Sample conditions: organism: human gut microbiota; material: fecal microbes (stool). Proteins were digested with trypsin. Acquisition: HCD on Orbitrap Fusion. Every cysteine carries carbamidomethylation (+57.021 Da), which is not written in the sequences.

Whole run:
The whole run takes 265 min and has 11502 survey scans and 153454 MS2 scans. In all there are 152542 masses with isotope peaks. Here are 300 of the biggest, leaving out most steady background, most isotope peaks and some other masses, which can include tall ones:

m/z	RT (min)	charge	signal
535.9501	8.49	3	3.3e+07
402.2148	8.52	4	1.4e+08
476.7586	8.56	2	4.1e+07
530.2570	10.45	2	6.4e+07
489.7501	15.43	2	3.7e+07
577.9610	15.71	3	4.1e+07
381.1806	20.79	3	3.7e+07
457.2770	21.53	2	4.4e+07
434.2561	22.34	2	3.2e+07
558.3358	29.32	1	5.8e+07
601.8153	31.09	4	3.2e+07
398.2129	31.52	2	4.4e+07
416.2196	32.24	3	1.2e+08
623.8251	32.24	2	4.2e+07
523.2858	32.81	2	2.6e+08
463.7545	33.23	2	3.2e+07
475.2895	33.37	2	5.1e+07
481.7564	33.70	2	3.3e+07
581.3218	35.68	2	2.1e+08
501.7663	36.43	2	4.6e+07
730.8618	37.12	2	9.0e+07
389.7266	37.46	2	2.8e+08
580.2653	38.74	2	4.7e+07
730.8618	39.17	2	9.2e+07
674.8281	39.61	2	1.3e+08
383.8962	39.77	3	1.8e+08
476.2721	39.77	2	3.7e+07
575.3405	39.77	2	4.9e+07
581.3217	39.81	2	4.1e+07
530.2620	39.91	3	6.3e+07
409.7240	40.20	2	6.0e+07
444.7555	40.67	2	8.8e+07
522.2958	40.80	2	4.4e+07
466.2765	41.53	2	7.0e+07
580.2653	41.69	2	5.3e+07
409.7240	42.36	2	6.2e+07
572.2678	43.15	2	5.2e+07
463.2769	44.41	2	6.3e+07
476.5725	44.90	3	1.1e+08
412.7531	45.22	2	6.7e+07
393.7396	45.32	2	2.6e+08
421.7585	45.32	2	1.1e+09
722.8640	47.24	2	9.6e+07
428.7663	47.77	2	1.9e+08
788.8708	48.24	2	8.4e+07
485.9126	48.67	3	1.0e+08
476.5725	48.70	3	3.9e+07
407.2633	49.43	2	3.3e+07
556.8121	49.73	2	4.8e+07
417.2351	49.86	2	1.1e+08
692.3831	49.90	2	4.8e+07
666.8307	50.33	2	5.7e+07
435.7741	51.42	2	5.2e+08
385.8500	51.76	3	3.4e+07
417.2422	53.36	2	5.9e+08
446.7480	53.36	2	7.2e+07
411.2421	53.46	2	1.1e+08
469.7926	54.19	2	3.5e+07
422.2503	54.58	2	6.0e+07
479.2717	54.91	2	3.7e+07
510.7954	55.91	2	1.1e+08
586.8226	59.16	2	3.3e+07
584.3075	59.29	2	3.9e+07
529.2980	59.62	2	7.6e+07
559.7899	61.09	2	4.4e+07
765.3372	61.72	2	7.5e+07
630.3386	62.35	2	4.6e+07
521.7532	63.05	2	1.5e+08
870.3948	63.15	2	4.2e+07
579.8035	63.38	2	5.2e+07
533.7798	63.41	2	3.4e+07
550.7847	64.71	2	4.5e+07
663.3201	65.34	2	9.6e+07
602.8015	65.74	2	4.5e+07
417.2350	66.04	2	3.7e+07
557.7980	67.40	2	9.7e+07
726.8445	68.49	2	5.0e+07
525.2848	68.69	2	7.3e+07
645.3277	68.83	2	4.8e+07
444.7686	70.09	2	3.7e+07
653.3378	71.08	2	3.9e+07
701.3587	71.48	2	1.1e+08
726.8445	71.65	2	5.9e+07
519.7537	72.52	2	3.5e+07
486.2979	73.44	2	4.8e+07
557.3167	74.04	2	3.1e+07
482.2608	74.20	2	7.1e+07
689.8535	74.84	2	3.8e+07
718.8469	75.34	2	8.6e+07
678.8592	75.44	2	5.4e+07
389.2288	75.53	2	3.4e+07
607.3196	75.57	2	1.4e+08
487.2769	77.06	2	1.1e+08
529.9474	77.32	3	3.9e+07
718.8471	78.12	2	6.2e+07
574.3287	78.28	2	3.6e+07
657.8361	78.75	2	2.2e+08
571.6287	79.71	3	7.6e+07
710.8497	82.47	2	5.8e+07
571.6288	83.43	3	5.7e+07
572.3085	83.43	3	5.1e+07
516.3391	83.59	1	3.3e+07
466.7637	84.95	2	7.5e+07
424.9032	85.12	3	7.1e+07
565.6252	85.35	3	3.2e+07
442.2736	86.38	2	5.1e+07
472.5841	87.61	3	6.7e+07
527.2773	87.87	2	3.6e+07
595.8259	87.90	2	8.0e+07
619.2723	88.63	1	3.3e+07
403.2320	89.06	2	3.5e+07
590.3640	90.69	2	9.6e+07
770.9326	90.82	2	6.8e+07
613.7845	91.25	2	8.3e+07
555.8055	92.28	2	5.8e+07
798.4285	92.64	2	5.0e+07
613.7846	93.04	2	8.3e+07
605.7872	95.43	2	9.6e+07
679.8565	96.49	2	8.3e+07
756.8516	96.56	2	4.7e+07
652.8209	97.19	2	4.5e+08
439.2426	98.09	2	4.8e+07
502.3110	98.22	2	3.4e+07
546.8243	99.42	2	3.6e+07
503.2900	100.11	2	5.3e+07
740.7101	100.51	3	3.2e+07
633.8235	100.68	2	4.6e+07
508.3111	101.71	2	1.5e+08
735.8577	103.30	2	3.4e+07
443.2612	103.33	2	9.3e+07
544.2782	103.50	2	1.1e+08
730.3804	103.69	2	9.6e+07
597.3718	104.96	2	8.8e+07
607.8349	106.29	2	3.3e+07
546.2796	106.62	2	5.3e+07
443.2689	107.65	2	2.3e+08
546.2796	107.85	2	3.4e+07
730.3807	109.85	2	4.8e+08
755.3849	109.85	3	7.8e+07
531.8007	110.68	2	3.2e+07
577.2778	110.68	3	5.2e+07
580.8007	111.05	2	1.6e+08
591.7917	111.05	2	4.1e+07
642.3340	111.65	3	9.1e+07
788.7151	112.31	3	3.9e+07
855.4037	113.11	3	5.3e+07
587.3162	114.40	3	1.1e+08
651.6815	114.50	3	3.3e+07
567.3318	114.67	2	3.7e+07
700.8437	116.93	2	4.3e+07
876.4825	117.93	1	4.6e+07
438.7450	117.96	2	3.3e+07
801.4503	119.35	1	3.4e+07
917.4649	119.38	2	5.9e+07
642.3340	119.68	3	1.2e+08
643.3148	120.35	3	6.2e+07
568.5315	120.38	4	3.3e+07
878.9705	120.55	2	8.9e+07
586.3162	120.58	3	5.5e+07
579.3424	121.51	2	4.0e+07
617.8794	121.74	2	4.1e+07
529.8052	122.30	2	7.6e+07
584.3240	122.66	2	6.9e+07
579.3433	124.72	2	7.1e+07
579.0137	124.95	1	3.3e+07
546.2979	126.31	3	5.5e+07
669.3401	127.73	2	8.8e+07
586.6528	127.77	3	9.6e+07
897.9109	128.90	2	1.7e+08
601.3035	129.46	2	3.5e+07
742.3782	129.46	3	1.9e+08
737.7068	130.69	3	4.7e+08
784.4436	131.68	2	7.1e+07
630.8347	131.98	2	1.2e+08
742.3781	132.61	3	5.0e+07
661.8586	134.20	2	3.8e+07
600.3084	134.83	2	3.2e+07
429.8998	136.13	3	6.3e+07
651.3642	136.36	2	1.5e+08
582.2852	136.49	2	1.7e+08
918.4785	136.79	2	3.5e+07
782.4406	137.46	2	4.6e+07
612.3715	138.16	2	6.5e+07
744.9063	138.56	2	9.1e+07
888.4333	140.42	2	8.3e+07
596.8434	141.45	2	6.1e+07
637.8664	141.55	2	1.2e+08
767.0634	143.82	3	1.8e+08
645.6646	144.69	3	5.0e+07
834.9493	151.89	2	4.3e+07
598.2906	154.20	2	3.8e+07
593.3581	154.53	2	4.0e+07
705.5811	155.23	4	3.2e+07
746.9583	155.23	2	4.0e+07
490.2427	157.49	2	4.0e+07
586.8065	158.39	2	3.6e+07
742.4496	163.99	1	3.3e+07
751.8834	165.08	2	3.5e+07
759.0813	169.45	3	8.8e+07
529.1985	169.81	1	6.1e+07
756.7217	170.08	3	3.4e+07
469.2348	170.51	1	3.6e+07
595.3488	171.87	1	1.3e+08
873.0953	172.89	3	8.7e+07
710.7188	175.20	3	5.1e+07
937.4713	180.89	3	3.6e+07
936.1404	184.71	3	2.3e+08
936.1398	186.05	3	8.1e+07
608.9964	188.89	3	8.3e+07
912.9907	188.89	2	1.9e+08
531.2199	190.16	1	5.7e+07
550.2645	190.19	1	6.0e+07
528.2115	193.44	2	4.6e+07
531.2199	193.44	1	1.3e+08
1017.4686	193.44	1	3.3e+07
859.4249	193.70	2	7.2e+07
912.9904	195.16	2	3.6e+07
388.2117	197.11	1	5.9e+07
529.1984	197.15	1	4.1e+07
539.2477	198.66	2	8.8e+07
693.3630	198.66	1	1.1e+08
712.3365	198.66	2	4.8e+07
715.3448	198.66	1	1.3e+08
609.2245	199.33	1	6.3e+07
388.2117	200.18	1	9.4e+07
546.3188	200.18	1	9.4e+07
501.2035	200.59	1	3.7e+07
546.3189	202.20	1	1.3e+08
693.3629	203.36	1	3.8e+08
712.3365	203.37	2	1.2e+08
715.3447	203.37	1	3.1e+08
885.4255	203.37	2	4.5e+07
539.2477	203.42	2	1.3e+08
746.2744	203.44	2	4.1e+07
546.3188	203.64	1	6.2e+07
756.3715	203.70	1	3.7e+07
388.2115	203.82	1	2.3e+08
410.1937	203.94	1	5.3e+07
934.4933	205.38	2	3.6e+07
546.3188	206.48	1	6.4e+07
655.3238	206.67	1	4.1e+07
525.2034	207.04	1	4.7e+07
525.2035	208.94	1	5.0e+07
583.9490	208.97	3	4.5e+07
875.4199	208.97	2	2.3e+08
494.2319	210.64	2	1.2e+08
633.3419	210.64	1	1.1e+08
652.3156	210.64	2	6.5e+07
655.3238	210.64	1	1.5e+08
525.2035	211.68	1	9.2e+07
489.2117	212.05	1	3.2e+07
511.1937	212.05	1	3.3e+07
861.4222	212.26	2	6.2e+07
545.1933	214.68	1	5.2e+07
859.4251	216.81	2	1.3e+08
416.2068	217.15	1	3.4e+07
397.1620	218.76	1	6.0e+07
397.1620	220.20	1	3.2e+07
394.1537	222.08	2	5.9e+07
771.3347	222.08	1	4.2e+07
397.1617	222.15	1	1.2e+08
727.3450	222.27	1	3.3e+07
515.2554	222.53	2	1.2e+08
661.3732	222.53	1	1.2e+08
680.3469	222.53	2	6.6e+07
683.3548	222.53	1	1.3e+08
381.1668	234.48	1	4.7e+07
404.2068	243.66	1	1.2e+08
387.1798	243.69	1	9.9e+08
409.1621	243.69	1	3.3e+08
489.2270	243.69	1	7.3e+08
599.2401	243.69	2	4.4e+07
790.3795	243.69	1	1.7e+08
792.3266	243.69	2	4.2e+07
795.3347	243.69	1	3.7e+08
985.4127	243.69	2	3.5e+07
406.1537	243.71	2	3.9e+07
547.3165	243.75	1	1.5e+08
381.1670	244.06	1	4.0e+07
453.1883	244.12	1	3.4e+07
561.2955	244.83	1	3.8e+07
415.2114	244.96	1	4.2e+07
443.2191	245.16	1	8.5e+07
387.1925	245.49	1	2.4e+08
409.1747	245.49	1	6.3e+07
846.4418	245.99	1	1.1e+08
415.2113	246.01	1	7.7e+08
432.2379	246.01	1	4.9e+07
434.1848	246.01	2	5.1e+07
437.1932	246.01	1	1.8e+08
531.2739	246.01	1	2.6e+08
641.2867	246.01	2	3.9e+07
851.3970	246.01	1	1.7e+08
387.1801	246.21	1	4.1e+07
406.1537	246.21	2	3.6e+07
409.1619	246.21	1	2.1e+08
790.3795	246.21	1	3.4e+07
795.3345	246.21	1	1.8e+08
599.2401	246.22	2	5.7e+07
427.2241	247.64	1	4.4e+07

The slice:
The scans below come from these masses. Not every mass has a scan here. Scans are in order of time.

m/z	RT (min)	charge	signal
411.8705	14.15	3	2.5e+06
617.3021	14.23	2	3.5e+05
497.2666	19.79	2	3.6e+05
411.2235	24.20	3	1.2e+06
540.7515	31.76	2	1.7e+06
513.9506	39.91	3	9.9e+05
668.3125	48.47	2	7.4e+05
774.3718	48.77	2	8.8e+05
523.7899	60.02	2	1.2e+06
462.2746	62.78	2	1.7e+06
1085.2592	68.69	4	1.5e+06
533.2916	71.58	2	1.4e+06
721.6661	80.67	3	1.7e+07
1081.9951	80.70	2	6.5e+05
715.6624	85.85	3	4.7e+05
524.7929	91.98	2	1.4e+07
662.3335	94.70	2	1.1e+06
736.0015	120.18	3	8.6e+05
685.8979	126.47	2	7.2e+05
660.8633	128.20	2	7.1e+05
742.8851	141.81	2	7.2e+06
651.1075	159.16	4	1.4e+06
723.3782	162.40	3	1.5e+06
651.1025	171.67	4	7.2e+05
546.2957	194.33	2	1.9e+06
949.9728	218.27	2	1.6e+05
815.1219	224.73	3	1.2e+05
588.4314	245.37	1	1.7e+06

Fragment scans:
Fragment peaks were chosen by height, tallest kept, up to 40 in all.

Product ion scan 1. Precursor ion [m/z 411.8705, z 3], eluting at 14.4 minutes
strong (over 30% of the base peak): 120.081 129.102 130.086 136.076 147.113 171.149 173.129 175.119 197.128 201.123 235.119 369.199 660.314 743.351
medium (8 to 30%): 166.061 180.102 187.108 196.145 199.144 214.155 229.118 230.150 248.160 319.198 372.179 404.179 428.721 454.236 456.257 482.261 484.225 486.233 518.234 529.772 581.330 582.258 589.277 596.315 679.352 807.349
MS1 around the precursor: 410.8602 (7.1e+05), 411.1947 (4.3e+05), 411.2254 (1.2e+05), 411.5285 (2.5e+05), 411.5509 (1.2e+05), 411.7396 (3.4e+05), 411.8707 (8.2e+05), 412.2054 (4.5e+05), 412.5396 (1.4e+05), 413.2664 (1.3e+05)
Labelled peaks:
y1+	147.113
y5+	589.277
y6+	660.314
y7+	807.349
y7++	404.179
y9++	518.234
b2+	199.144
y1-H2O+	129.102
y1-NH3+	130.086
y6-CH4SO+	596.315
y7-CH4SO+	743.351
y7-CH4SO++	372.179
y9-CH4SO++	486.233
b6-CH4SO+	581.330
a2+	171.149
Peptide matches:
- VVDLM[+15.9949]AHM[+15.9949]ASK (confident, 99%)

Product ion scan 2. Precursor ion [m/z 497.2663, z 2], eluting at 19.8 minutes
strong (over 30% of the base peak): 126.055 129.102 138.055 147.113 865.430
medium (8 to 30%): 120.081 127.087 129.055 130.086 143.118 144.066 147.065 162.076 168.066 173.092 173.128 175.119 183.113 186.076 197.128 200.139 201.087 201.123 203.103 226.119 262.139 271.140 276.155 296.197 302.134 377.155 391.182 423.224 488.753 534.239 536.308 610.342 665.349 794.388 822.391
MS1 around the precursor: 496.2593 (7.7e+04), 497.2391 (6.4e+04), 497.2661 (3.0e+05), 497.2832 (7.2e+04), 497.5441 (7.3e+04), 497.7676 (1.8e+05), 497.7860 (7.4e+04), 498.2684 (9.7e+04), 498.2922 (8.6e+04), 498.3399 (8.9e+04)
Labelled peaks:
y1+	147.113
y2+	276.155
y3+	423.224
y4+	536.308
y5+	665.349
y6+	794.388
y7+	865.430
b2+	200.139
y1-H2O+	129.102
y1-NH3+	130.086
b2-NH3+	183.113
precursor-NH3++	488.753
Imm-F	120.081
Peptide matches:
- KAEEIFEK (confident, 99%)

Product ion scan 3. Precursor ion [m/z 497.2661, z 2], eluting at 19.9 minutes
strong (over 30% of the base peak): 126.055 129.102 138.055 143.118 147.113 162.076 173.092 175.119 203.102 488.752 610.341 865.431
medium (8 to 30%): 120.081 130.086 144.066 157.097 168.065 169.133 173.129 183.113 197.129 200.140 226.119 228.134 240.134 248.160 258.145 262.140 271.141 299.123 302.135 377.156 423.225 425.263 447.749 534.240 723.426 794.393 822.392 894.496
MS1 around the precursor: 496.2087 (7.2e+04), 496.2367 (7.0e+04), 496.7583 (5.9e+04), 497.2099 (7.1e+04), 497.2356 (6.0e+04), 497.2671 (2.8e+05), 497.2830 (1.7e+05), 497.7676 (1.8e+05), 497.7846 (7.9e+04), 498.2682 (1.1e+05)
Same precursor as scan 2 and at about the same time. The peaks in common include scan 2's b2+, y1+, y3+, y6+ and y7+.
Labelled peaks:
y1+	147.113
y3+	423.225
y6+	794.393
y7+	865.431
b2+	200.140
y1-H2O+	129.102
y1-NH3+	130.086
y2-H2O+	258.145
b2-NH3+	183.113
precursor-NH3++	488.752
Imm-F	120.081
Peptide matches:
- KAEEIFEK (probable, 95%)

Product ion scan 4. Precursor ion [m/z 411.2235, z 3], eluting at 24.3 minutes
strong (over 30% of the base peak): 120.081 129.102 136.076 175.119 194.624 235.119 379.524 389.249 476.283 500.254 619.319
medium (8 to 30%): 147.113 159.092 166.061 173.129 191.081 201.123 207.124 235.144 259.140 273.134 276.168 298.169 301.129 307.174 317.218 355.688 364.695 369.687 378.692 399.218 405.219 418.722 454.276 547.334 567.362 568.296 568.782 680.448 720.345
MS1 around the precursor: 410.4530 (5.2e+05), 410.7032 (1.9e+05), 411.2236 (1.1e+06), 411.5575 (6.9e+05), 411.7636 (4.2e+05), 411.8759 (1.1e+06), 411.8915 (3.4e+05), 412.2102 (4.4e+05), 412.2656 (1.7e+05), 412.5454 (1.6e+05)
Labelled peaks:
y1+	175.119
y2+	276.168
y3+	389.249
y4+	476.283
y5++	307.174
b5+	619.319
b6++	378.692
y2-NH3+	259.140
y5-H2O++	298.169
b6-H2O++	369.687
precursor-H2O+++	405.219
int. IS-CO	173.129
int. IS	201.123
Imm-F	120.081
Peptide matches:
- RFISDHSITR (confident, 99%)

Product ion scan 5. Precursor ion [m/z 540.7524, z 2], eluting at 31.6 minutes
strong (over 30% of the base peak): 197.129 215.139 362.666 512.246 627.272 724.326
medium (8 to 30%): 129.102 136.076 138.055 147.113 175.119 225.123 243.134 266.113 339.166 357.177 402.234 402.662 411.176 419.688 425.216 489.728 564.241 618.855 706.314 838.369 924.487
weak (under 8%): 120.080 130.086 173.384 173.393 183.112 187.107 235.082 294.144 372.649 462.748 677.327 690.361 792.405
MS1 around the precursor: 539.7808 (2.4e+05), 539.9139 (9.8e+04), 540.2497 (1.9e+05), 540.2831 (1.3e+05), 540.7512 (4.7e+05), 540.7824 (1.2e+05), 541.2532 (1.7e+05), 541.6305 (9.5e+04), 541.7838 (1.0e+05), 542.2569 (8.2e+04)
Labelled peaks:
y1+	175.119
y3+	425.216
y4+	512.246
y5+	627.272
y6+	724.326
y6++	362.666
y7+	838.369
y7++	419.688
b2+	243.134
b3+	357.177
y6-H2O+	706.314
y7-NH3++	411.176
b2-H2O+	225.123
b3-H2O+	339.166
a2+	215.139
Imm-Y	136.076
Peptide matches:
- ELNPDSSYR (confident, 99%)

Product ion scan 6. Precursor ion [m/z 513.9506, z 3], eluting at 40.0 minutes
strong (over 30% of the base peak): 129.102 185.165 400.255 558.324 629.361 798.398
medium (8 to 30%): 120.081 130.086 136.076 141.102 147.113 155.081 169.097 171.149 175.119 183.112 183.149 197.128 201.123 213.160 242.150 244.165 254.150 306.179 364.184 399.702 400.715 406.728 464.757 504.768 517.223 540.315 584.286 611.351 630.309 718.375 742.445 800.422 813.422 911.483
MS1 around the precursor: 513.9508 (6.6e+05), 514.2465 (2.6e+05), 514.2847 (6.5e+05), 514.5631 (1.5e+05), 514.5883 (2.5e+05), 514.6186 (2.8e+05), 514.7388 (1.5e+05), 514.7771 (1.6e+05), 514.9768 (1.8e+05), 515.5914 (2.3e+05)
Labelled peaks:
y1+	147.113
y4+	400.255
y6+	558.324
y7+	629.361
y8+	742.445
b2+	169.097
b8+	798.398
b8++	399.702
b9+	911.483
y1-H2O+	129.102
y1-NH3+	130.086
y5-H2O++	242.150
y6-H2O+	540.315
y7-H2O+	611.351
y7-H2O++	306.179
b4-NH3++	197.128
a2+	141.102
int. PG	155.081
int. PGV	254.150
Peptide matches:
- APIKESGDIAGTPGVK (probable, 90%)

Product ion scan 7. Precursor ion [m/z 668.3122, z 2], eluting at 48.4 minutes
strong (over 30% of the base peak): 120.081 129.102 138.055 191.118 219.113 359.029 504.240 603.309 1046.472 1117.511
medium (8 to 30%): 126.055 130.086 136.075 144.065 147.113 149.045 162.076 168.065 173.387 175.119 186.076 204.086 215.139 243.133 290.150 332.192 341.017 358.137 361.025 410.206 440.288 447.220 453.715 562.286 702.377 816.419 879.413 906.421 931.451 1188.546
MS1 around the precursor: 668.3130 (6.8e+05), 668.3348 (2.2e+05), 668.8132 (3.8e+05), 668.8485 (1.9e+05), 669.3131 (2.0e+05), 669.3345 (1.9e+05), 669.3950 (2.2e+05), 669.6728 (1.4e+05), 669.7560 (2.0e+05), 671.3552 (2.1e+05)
Labelled peaks:
y1+	147.113
y3+	332.192
y4+	447.220
y5+	504.240
y6+	603.309
y7+	702.377
y8+	816.419
y9+	931.451
y10+	1046.472
y11+	1117.511
y12+	1188.546
b2+	219.113
b3+	290.150
y1-H2O+	129.102
y1-NH3+	130.086
a2+	191.118
int. GDNA	358.137
Imm-F	120.081
Peptide matches:
- FAADDNVVGDNAK (confident, 99%)

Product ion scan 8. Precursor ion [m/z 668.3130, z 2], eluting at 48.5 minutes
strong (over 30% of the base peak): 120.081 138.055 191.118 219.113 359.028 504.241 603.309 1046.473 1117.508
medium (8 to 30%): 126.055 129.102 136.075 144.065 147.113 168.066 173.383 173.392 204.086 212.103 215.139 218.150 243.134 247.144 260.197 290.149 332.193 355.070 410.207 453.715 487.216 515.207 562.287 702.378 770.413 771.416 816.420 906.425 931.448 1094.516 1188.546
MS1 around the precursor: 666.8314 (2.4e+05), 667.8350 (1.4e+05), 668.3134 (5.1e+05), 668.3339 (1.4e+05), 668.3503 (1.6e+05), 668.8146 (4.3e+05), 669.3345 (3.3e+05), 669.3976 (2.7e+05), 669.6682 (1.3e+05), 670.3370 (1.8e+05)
Same precursor as scan 7 and at about the same time. Recurring here: that scan's y5+, y6+, y7+, y8+, y9+, y10+, y11+ and y12+.
Labelled peaks:
y1+	147.113
y2+	218.150
y3+	332.193
y5+	504.241
y6+	603.309
y7+	702.378
y8+	816.420
y9+	931.448
y10+	1046.473
y11+	1117.508
y12+	1188.546
b2+	219.113
b3+	290.149
y1-H2O+	129.102
y5-NH3+	487.216
a2+	191.118
Imm-F	120.081
Peptide matches:
- FAADDNVVGDNAK (confident, 99%)

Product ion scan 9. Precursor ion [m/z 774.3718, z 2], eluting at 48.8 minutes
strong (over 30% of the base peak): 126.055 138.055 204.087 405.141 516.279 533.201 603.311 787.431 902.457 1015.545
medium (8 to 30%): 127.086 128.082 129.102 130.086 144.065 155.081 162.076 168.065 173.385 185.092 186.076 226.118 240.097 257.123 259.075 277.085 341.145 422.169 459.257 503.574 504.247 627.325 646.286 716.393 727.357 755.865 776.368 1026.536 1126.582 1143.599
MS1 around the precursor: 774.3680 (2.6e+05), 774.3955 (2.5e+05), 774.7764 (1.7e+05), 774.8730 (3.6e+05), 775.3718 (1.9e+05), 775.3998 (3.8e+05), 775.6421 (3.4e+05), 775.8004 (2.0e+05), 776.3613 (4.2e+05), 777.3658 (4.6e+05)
Labelled peaks:
y4+	459.257
y5+	516.279
y6+	603.311
y7+	716.393
y8+	787.431
y9+	902.457
y10+	1015.545
y11+	1143.599
b2+	277.085
b3+	405.141
b4+	533.201
b5+	646.286
y1-H2O+	129.102
y1-NH3+	130.086
y11-NH3+	1126.582
y12-H2O++	627.325
b2-H2O+	259.075
b3-CH4SO+	341.145
int. GP-CO	127.086
int. GP	155.081
int. PQ	226.118
int. QQ	257.123
Peptide matches:
- M[+15.9949]EQQIDALSGPQSK (confident, 99%)

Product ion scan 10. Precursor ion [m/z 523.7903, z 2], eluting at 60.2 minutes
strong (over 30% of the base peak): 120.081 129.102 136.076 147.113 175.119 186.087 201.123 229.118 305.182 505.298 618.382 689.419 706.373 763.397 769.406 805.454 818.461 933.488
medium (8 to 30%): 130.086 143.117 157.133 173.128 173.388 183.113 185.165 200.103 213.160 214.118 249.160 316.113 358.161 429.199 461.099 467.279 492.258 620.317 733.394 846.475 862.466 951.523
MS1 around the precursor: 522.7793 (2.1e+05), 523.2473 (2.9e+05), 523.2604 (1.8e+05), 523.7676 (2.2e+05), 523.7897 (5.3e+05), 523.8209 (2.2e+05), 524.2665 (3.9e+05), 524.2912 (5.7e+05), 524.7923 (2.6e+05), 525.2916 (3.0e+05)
Labelled peaks:
y1+	147.113
y3+	305.182
y5+	505.298
y6+	618.382
y7+	689.419
y8+	818.461
y9+	933.488
b2+	229.118
b3+	358.161
b4+	429.199
y1-H2O+	129.102
y1-NH3+	130.086
a2+	201.123
int. DEA	316.113
Peptide matches:
- IDEAISLSAK (confident, 99%)

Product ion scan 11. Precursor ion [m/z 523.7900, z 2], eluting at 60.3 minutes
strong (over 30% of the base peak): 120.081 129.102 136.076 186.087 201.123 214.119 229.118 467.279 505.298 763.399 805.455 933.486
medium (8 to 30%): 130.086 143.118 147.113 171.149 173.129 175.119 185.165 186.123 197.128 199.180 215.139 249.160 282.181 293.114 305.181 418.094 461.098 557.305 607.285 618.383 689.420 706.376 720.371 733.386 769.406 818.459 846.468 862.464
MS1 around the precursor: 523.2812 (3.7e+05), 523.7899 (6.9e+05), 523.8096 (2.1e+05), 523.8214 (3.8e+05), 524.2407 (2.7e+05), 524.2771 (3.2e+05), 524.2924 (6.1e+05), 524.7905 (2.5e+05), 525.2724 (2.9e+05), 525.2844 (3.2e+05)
The same precursor as scan 10 and at about the same time. Shared peaks include that scan's b2+, y1+, y3+, y5+, y6+, y7+, y8+ and y9+.
Labelled peaks:
y1+	147.113
y3+	305.181
y5+	505.298
y6+	618.383
y7+	689.420
y8+	818.459
y9+	933.486
b2+	229.118
y1-H2O+	129.102
y1-NH3+	130.086
a2+	201.123
Peptide matches:
- IDEAISLSAK (confident, 99%)

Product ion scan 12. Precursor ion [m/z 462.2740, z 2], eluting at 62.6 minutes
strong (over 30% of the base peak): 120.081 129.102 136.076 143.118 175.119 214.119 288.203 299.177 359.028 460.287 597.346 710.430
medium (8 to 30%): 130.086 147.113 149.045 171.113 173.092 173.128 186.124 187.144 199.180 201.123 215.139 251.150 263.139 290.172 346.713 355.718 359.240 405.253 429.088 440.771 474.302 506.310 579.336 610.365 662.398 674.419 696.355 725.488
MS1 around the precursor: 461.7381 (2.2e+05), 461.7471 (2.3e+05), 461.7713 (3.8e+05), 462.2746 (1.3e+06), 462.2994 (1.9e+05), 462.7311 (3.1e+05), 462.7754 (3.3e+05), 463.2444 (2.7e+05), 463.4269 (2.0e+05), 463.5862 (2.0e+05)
Labelled peaks:
y1+	175.119
y2+	288.203
y3+	359.240
y4+	460.287
y5+	597.346
y5++	299.177
y6+	710.430
y6++	355.718
y7++	405.253
b2+	214.119
y5-H2O+	579.336
y5-H2O++	290.172
y6-H2O++	346.713
a2+	186.124
int. TA	173.092
int. LH	251.150
Peptide matches:
- [+43.0058]-AVLHTALR (probable, 90%)

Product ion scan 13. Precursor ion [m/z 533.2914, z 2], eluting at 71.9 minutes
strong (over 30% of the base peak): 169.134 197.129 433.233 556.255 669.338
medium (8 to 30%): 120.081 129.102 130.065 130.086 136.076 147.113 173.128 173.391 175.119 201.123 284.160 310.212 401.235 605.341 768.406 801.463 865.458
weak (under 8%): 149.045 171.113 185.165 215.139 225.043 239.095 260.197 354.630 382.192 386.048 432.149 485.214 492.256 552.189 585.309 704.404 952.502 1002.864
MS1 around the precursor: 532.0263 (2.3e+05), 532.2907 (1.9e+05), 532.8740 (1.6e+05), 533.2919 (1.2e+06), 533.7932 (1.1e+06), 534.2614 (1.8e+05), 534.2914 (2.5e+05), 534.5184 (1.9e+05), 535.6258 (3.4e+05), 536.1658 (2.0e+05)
Labelled peaks:
y1+	175.119
y3+	485.214
y4+	556.255
y5+	669.338
y6+	768.406
y7+	865.458
y7++	433.233
b2+	201.123
y4-CH4SO+	492.256
y5-CH4SO+	605.341
y6-CH4SO+	704.404
y7-CH4SO+	801.463
y7-CH4SO++	401.235
a2+	173.128
int. PV-CO	169.134
int. PV	197.129
int. SPV	284.160
int. PVL	310.212
Imm-Y	136.076
Peptide matches:
- LSPVLAM[+15.9949]YR (confident, 99%)

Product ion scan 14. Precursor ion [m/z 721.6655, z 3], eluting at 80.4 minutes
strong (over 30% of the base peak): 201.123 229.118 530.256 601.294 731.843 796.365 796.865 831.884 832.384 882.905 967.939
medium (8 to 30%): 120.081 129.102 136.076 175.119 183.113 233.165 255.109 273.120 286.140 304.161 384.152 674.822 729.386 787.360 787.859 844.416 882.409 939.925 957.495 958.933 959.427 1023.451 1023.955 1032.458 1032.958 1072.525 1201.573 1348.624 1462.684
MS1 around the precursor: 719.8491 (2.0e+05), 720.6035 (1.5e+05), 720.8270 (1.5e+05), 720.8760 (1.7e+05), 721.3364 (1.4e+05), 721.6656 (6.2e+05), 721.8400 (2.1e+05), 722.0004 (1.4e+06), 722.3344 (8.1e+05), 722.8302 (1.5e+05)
Labelled peaks:
y1+	175.119
y2+	304.161
y4+	530.256
y5+	601.294
y6+	729.386
y7+	844.416
y8+	957.495
y9+	1072.525
y10+	1201.573
y11++	674.822
y12+	1462.684
y12++	731.843
y13++	796.365
y14++	831.884
y15++	882.409
y17++	967.939
y18++	1032.458
b2+	229.118
b3+	286.140
y13-H2O++	787.360
y13-NH3++	787.859
y17-H2O++	958.933
y17-NH3++	959.427
y18-H2O++	1023.451
y18-NH3++	1023.955
a2+	201.123
int. GNT-H2O	255.109
int. GNT	273.120
Imm-F	120.081
y13++ 13C	796.865
y14++ 13C	832.384
y15++ 13C	882.905
y18++ 13C	1032.958
Peptide matches:
- VEGNTAENFEDIDKAPEER (confident, 99%)

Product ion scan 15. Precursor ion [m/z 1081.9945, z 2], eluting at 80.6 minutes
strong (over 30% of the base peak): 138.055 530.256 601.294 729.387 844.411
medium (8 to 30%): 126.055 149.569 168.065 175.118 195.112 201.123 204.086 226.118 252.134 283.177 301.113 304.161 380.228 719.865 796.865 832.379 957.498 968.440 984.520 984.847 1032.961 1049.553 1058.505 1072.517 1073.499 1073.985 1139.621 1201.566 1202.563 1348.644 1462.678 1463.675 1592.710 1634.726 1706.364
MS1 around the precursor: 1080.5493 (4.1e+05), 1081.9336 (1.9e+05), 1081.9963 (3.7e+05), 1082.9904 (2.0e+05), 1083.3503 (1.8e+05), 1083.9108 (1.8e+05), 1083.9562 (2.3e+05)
Same neutral mass as scan 14, at another charge and at about the same time. The peaks in common include scan 14's y4+, y5+, y6+, y7+, y8+, y9+, y10+ and y12+.
Labelled peaks:
y1+	175.118
y2+	304.161
y4+	530.256
y5+	601.294
y6+	729.387
y7+	844.411
y8+	957.498
y9+	1072.517
y10+	1201.566
y11+	1348.644
y12+	1462.678
a2+	201.123
int. EGN	301.113
y12+ 13C	1463.675
Peptide matches:
- VEGNTAENFEDIDKAPEER (confident, 99%)

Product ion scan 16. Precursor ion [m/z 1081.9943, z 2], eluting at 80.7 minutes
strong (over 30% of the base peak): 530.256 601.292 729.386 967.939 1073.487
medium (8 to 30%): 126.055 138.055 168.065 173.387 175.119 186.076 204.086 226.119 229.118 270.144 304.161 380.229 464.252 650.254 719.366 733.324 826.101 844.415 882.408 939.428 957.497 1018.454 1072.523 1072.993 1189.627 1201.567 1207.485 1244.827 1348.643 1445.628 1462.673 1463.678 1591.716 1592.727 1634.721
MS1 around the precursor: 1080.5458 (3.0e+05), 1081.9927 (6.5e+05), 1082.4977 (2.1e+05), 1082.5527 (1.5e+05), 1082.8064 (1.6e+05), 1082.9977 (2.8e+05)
Same precursor as scan 15 and at about the same time. The peaks in common include that scan's y5+, y6+, y7+, y8+, y9+, y10+, y11+ and y12+.
Labelled peaks:
y1+	175.119
y2+	304.161
y4+	530.256
y5+	601.292
y6+	729.386
y7+	844.415
y8+	957.497
y9+	1072.523
y10+	1201.567
y11+	1348.643
y12+	1462.673
y13+	1591.716
y15++	882.408
y16++	939.428
y17++	967.939
b2+	229.118
precursor-H2O++	1072.993
precursor-NH3++	1073.487
y12+ 13C	1463.678
y13+ 13C	1592.727
Peptide matches:
- VEGNTAENFEDIDKAPEER (confident, 99%)

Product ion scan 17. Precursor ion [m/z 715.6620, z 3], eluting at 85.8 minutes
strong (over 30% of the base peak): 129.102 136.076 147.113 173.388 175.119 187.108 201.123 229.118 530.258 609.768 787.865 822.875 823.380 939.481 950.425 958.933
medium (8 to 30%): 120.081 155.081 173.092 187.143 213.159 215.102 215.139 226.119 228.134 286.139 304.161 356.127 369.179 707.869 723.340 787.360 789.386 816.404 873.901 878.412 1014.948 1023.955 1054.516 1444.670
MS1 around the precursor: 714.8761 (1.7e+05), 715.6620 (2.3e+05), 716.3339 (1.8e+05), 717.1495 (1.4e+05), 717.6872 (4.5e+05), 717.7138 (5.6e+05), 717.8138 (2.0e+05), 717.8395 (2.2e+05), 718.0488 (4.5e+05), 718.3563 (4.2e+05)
Relative to scan 16, the neutral mass is about 18.01 Da lighter. Recurring here: scan 16's b2+, y1+, y2+ and y4+. Shifted by that mass, divided by the ion's charge: scan 16's y8+ to 939.481, y9+ to 1054.516, y12+ to 1444.670, y17++ to 958.933.
Labelled peaks:
y1+	175.119
y2+	304.161
y4+	530.258
y8+	939.481
y9+	1054.516
y12+	1444.670
y13++	787.360
y14++	822.875
y17++	958.933
b2+	229.118
b3+	286.139
y17-NH3++	950.425
y18-NH3++	1014.948
a2+	201.123
int. TA-H2O	155.081
int. TA	173.092
int. D[-18.0106]K	226.119
Imm-F	120.081
y13++ 13C	787.865
y14++ 13C	823.380
Peptide matches:
- VEGNTAENFEDID[-18.0106]KAPEER (likely, 80%)
- VEGNTAENFED[-18.0106]IDKAPEER (unlikely, 5%)

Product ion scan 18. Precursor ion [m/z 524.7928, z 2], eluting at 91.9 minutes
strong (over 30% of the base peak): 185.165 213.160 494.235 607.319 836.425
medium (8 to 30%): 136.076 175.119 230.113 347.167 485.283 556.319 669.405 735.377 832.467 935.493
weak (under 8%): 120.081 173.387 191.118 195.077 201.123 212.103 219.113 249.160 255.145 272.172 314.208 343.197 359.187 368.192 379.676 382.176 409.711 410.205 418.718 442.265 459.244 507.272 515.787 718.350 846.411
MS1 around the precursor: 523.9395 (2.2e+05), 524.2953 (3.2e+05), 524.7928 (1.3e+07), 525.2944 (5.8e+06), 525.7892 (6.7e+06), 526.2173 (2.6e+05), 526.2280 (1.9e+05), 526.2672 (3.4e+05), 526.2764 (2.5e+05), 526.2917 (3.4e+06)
Labelled peaks:
y1+	175.119
y3+	347.167
y4+	494.235
y5+	607.319
y6+	735.377
y6++	368.192
y7+	836.425
y7++	418.718
y8+	935.493
b2+	213.160
b3+	314.208
b4+	442.265
y6-NH3+	718.350
y6-H2O++	359.187
y7-H2O++	409.711
y7-NH3++	410.205
y8-H2O++	459.244
a2+	185.165
precursor-H2O++	515.787
int. VT	201.123
int. TQ-H2O	212.103
int. TQ	230.113
int. TQL	343.197
Imm-F	120.081
Peptide matches:
- LVTQLFGDR (confident, 99%)

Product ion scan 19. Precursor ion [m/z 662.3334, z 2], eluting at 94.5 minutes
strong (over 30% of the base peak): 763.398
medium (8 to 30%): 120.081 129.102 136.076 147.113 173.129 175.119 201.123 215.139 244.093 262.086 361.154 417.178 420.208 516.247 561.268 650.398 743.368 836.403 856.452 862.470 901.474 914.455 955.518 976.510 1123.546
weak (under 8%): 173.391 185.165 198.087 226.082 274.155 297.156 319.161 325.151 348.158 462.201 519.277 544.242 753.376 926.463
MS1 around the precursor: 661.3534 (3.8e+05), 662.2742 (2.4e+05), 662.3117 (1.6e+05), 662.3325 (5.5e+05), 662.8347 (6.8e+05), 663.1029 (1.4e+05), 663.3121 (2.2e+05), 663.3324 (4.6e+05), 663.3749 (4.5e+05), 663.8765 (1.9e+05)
Labelled peaks:
y1+	147.113
y3+	319.161
y4+	420.208
y5+	519.277
y7+	763.398
y8+	862.470
y9+	976.510
y10+	1123.546
b2+	201.123
b3+	348.158
b4+	462.201
b5+	561.268
y1-H2O+	129.102
b5-NH3+	544.242
a2+	173.129
int. M[+15.9949]N	262.086
int. M[+15.9949]NV	361.154
Imm-F	120.081
Peptide matches:
- SLM[+15.9949]NVPFVTGDK (confident, 99%)

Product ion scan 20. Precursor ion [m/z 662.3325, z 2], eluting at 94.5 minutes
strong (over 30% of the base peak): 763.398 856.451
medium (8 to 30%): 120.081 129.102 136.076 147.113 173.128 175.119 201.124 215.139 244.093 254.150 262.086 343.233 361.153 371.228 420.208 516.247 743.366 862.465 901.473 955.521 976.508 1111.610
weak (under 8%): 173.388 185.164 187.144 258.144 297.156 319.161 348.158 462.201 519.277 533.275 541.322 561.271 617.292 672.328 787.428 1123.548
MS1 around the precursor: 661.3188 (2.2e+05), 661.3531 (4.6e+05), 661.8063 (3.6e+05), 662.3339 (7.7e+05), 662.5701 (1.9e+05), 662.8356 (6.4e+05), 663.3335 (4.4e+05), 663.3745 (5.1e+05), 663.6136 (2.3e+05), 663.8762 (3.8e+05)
Same precursor as scan 19 and at about the same time. The peaks in common include scan 19's y1+, y3+, y4+, y5+, y7+, y8+, y9+ and y10+.
Labelled peaks:
y1+	147.113
y3+	319.161
y4+	420.208
y5+	519.277
y7+	763.398
y8+	862.465
y9+	976.508
y10+	1123.548
b2+	201.124
b3+	348.158
b4+	462.201
b5+	561.271
y1-H2O+	129.102
a2+	173.128
a5+	533.275
int. VTG	258.144
int. M[+15.9949]N	262.086
int. M[+15.9949]NV	361.153
int. PFVTGD	617.292
Imm-F	120.081
Peptide matches:
- SLM[+15.9949]NVPFVTGDK (confident, 99%)

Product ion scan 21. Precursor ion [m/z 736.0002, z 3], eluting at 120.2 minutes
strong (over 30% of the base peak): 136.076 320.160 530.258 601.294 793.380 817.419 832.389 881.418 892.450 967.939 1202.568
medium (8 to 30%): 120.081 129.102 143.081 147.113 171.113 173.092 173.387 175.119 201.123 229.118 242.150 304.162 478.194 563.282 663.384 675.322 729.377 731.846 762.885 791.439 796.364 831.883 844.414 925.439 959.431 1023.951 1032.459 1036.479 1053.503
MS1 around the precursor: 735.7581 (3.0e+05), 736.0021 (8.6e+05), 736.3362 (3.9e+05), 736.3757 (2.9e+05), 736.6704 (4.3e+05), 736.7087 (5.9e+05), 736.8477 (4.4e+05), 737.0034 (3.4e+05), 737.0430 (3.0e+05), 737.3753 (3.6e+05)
Compared with scan 14, this peptide measures about 43.00 Da heavier. Shared peaks include that scan's y4+, y5+, y7+, y12++, y13++, y14++, y17++ and y18++.
Labelled peaks:
y1+	175.119
y2+	304.162
y4+	530.258
y5+	601.294
y7+	844.414
y12++	731.846
y13++	796.364
y14++	831.883
y17++	967.939
y18++	1032.459
b1+	143.081
y17-NH3++	959.431
y18-NH3++	1023.951
Imm-F	120.081
y14++ 13C	832.389
Peptide matches:
- [+43.0058]-VEGNTAENFEDIDKAPEER (probable, 85%)

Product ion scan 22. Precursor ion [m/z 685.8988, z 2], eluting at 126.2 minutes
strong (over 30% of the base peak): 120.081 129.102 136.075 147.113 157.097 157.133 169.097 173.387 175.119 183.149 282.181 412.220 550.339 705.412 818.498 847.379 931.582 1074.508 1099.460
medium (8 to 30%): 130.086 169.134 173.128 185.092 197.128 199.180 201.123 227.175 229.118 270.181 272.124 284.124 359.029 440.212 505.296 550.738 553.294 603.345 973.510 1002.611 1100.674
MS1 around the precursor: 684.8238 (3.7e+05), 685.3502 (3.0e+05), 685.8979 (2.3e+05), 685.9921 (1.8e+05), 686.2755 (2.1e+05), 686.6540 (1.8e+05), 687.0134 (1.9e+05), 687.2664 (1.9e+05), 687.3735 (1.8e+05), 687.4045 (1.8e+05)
Labelled peaks:
y1+	147.113
y5+	505.296
y7+	705.412
y8+	818.498
y9+	931.582
y10+	1002.611
y11++	550.339
b2+	157.097
b3+	272.124
b5+	440.212
b6+	553.294
y1-NH3+	130.086
a2+	129.102
a5+	412.220
int. PAL	282.181
int. DPA	284.124
Peptide matches:
- VGDPALLSLSVATK (confident, 99%)

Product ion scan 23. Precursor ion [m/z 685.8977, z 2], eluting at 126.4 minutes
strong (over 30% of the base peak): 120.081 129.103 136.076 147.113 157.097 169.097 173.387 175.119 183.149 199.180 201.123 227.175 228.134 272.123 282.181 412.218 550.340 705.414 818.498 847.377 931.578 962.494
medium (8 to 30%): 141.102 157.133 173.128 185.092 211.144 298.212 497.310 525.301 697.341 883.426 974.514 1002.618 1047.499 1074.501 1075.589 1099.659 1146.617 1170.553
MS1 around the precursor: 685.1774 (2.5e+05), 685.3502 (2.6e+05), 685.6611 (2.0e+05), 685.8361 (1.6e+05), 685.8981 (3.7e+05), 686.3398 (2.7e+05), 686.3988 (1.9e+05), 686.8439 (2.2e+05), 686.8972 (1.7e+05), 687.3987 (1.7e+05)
The same precursor as scan 22 and at about the same time. The peaks in common include that scan's b2+, b3+, y1+, y7+, y8+, y9+, y10+ and y11++.
Labelled peaks:
y1+	147.113
y7+	705.414
y8+	818.498
y9+	931.578
y10+	1002.618
y11++	550.340
b2+	157.097
b3+	272.123
a2+	129.103
int. PAL	282.181
int. ALL	298.212
Peptide matches:
- VGDPALLSLSVATK (confident, 99%)

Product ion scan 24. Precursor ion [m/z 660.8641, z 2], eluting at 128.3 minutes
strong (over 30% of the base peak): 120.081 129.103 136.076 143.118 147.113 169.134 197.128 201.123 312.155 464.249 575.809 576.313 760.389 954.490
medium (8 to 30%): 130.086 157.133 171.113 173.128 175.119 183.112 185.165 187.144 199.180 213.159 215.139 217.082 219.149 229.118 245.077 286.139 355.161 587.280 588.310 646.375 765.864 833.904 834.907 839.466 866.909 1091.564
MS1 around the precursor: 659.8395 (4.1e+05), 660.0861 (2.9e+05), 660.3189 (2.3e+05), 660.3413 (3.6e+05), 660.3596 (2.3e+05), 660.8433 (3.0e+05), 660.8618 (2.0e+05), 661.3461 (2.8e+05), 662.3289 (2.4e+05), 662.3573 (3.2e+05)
Labelled peaks:
y1+	147.113
y4+	464.249
y7+	839.466
y8+	954.490
y10++	575.809
b2+	171.113
y1-H2O+	129.103
y1-NH3+	130.086
a2+	143.118
int. PVD	312.155
Imm-Y	136.076
y10++ 13C	576.313
Peptide matches:
- AVPVDYLVPGYK (probable, 90%)

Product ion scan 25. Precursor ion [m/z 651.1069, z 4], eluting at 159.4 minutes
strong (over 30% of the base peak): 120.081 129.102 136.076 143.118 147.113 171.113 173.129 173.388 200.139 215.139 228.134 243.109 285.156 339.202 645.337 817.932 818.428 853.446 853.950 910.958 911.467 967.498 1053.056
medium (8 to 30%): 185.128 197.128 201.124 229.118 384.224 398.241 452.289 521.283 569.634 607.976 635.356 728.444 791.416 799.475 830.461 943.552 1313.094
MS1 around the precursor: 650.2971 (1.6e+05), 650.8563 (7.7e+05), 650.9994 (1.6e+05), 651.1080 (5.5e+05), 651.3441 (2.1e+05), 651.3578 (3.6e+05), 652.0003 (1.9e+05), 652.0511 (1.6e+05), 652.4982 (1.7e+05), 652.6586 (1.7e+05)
Labelled peaks:
y6+	728.444
y7+	799.475
y11++	635.356
y15++	817.932
y16++	853.446
y17++	910.958
y18++	967.498
y18+++	645.337
b2+	171.113
b3+	285.156
b4+	398.241
a2+	143.118
int. AGN	243.109
int. GNLV	384.224
Imm-Y	136.076
y15++ 13C	818.428
y16++ 13C	853.950
y17++ 13C	911.467
Peptide matches:
- IGNLVGILDAGNGHGLYHANINVLR as its M+1 isotope (probable, 90%)

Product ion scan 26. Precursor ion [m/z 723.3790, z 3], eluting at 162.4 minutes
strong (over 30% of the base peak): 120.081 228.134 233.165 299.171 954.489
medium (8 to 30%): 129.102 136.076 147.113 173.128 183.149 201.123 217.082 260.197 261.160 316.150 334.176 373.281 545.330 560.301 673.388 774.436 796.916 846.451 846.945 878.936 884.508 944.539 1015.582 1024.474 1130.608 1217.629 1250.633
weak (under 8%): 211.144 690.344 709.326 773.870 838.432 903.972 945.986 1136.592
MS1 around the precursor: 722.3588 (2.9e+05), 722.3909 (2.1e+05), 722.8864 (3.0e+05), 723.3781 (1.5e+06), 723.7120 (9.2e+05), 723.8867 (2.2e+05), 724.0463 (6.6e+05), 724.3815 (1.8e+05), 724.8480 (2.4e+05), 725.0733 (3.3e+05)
Labelled peaks:
y1+	147.113
y2+	260.197
y3+	373.281
y5+	545.330
y8+	884.508
y10+	1136.592
y11+	1250.633
y15++	796.916
y16++	846.451
y17++	903.972
y18++	954.489
b2+	261.160
y1-H2O+	129.102
a2+	233.165
int. TD	217.082
int. IN	228.134
int. TDV	316.150
Imm-F	120.081
Peptide matches:
- FITDVGATINHDPEIGDLLK (confident, 99%)

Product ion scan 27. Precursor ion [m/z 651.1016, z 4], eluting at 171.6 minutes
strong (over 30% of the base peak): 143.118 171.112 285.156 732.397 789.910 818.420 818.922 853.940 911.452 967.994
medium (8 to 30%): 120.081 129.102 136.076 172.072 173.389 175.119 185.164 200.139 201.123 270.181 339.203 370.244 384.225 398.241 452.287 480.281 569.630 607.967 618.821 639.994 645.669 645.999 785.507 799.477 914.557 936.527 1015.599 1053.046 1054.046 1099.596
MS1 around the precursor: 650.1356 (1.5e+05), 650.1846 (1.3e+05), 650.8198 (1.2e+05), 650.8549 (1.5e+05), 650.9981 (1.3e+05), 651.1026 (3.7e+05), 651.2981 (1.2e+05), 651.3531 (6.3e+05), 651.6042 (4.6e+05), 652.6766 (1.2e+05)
Labelled peaks:
y1+	175.119
y7+	799.477
y9+	1099.596
y13++	732.397
y14++	789.910
y15++	818.420
y16++	853.940
y16+++	569.630
y17++	911.452
y17+++	607.967
y18++	967.994
y18+++	645.669
y20++	1053.046
b2+	171.112
b3+	285.156
b4+	398.241
y3-NH3+	370.244
b5-NH3+	480.281
a2+	143.118
int. GN	172.072
int. LVG	270.181
int. GNLV	384.225
Imm-Y	136.076
y18+++ 13C	645.999
y15++ 13C	818.922
Peptide matches:
- IGNLVGILDAGN[+0.9840]GHGLYHANINVLR (confident, 98%)

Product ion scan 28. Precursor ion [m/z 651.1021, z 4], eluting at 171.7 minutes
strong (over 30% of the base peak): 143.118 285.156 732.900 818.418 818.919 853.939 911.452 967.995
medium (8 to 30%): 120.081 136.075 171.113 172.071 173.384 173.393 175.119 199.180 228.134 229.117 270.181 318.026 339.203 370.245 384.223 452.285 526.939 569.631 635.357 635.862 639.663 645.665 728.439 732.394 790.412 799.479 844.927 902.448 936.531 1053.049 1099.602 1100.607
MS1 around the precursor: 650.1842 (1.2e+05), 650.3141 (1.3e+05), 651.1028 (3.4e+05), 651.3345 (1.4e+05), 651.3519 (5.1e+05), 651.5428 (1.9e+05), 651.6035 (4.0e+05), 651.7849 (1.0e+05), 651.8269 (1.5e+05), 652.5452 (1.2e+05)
The same precursor as scan 27 and at about the same time. The peaks in common include that scan's y13++, y15++, y16++, y16+++, y17++, y18++, y18+++ and y20++.
Labelled peaks:
y1+	175.119
y6+	728.439
y7+	799.479
y8+	936.531
y9+	1099.602
y11++	635.357
y13++	732.394
y14+++	526.939
y15++	818.418
y16++	853.939
y16+++	569.631
y17++	911.452
y18++	967.995
y18+++	645.665
y20++	1053.049
b2+	171.113
b3+	285.156
y3-NH3+	370.245
y17-H2O++	902.448
a2+	143.118
int. GN	172.071
int. NL	228.134
int. LD	229.117
int. LVG	270.181
int. GNLV	384.223
Imm-Y	136.075
y11++ 13C	635.862
y15++ 13C	818.919
y9+ 13C	1100.607
Peptide matches:
- IGNLVGILDAGN[+0.9840]GHGLYHANINVLR (probable, 95%)

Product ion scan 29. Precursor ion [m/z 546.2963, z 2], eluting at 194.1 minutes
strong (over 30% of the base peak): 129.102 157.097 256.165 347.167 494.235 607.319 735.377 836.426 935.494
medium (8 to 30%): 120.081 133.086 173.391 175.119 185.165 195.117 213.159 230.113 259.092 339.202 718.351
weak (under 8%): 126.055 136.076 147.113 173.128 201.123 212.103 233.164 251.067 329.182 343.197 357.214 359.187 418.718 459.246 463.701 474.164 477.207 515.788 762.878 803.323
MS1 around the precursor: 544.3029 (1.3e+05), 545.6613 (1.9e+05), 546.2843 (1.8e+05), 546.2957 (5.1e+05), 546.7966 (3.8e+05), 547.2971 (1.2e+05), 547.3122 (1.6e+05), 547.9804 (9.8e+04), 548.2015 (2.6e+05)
Relative to scan 18, this peptide measures about 43.01 Da heavier. Shared peaks include that scan's y1+, y3+, y4+, y5+, y6+, y7+, y7++ and y8+. Shifted by that mass: that scan's b2+ to 256.165, b3+ to 357.214.
Labelled peaks:
y1+	175.119
y3+	347.167
y4+	494.235
y5+	607.319
y6+	735.377
y7+	836.426
y7++	418.718
y8+	935.494
b1+	157.097
b2+	256.165
b3+	357.214
y4-NH3+	477.207
y6-NH3+	718.351
y6-H2O++	359.187
y8-H2O++	459.246
b3-H2O+	339.202
a1+	129.102
int. VT-CO	173.128
int. VT	201.123
int. TQ-H2O	212.103
int. TQ	230.113
int. VTQ	329.182
int. TQL	343.197
Imm-F	120.081
Peptide matches:
- [+43.0058]-LVTQLFGDR (probable, 90%)

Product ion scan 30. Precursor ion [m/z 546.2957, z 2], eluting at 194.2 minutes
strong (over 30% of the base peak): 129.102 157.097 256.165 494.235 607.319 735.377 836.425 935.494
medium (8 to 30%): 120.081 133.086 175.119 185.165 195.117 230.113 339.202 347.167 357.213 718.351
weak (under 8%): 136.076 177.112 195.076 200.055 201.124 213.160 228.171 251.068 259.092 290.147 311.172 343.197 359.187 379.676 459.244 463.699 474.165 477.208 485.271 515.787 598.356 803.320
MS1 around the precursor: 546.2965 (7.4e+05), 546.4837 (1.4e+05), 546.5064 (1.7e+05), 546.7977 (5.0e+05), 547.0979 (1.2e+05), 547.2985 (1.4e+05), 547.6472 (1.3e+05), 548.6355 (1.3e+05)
Same precursor as scan 29 and at about the same time. Recurring here: that scan's b3+, y1+, y3+, y4+, y5+, y6+, y7+ and y8+.
Labelled peaks:
y1+	175.119
y2+	290.147
y3+	347.167
y4+	494.235
y5+	607.319
y6+	735.377
y7+	836.425
y8+	935.494
b1+	157.097
b2+	256.165
b3+	357.213
b4+	485.271
b5+	598.356
y4-NH3+	477.208
y6-NH3+	718.351
y6-H2O++	359.187
y8-H2O++	459.244
b3-H2O+	339.202
a1+	129.102
a2+	228.171
int. VT	201.124
int. TQ	230.113
int. TQL	343.197
Imm-F	120.081
Peptide matches:
- [+43.0058]-LVTQLFGDR (probable, 90%)

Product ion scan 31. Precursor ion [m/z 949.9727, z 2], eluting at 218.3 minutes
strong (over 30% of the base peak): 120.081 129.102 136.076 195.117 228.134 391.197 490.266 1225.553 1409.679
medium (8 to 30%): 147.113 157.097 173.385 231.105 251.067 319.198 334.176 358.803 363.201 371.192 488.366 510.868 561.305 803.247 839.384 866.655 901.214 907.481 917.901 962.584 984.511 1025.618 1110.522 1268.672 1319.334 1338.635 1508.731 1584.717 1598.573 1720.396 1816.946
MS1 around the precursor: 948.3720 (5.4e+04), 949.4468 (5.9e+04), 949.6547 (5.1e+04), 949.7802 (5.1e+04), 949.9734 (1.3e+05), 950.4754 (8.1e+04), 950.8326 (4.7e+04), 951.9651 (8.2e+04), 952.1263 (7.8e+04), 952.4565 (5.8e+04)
Labelled peaks:
y1+	147.113
y3+	319.198
y9+	1110.522
y10+	1225.553
y12+	1409.679
y13+	1508.731
b1+	157.097
b2+	228.134
b3+	391.197
b4+	490.266
b5+	561.305
b11+	1338.635
a1+	129.102
a3+	363.201
int. AYV	334.176
int. QEL	371.192
Imm-Y	136.076
Peptide matches:
- [+43.0058]-LAYVALDYEQELETAK (probable, 85%)

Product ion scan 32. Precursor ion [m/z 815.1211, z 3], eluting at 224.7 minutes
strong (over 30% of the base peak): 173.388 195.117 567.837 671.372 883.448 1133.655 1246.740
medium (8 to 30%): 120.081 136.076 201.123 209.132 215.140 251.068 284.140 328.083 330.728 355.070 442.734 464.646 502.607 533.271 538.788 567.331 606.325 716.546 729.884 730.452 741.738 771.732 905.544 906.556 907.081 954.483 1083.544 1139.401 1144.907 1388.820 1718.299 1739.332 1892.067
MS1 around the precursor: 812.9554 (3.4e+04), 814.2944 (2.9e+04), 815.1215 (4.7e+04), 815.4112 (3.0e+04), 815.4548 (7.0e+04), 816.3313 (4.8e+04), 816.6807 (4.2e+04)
Labelled peaks:
y6+	671.372
y8+	883.448
y9+	954.483
b8+	905.544
b10+	1133.655
b10++	567.331
b11+	1246.740
b10++ 13C	567.837
Peptide matches:
- VLDTLHLLLDLLEAPDPANLEK as its M+1 isotope (probable, 90%)

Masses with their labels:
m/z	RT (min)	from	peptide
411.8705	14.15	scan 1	VVDLM[+15.9949]AHM[+15.9949]ASK
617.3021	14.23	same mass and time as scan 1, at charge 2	VVDLM[+15.9949]AHM[+15.9949]ASK
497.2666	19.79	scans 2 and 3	KAEEIFEK
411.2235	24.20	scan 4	RFISDHSITR
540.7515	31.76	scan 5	ELNPDSSYR
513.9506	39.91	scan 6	APIKESGDIAGTPGVK
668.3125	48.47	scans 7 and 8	FAADDNVVGDNAK
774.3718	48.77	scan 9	M[+15.9949]EQQIDALSGPQSK
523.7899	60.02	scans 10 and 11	IDEAISLSAK
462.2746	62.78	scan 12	[+43.0058]-AVLHTALR
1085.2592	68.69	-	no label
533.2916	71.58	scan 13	LSPVLAM[+15.9949]YR
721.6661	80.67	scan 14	VEGNTAENFEDIDKAPEER
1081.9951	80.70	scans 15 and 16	VEGNTAENFEDIDKAPEER
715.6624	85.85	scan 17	VEGNTAENFEDID[-18.0106]KAPEER (site uncertain)
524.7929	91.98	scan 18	LVTQLFGDR
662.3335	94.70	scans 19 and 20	SLM[+15.9949]NVPFVTGDK
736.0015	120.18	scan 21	[+43.0058]-VEGNTAENFEDIDKAPEER
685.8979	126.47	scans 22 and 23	VGDPALLSLSVATK
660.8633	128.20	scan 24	AVPVDYLVPGYK
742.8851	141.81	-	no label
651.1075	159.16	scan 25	IGNLVGILDAGNGHGLYHANINVLR as its M+1 isotope
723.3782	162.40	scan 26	FITDVGATINHDPEIGDLLK
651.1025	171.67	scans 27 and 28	IGNLVGILDAGN[+0.9840]GHGLYHANINVLR
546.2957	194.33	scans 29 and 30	[+43.0058]-LVTQLFGDR
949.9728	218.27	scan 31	[+43.0058]-LAYVALDYEQELETAK
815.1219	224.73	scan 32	VLDTLHLLLDLLEAPDPANLEK as its M+1 isotope
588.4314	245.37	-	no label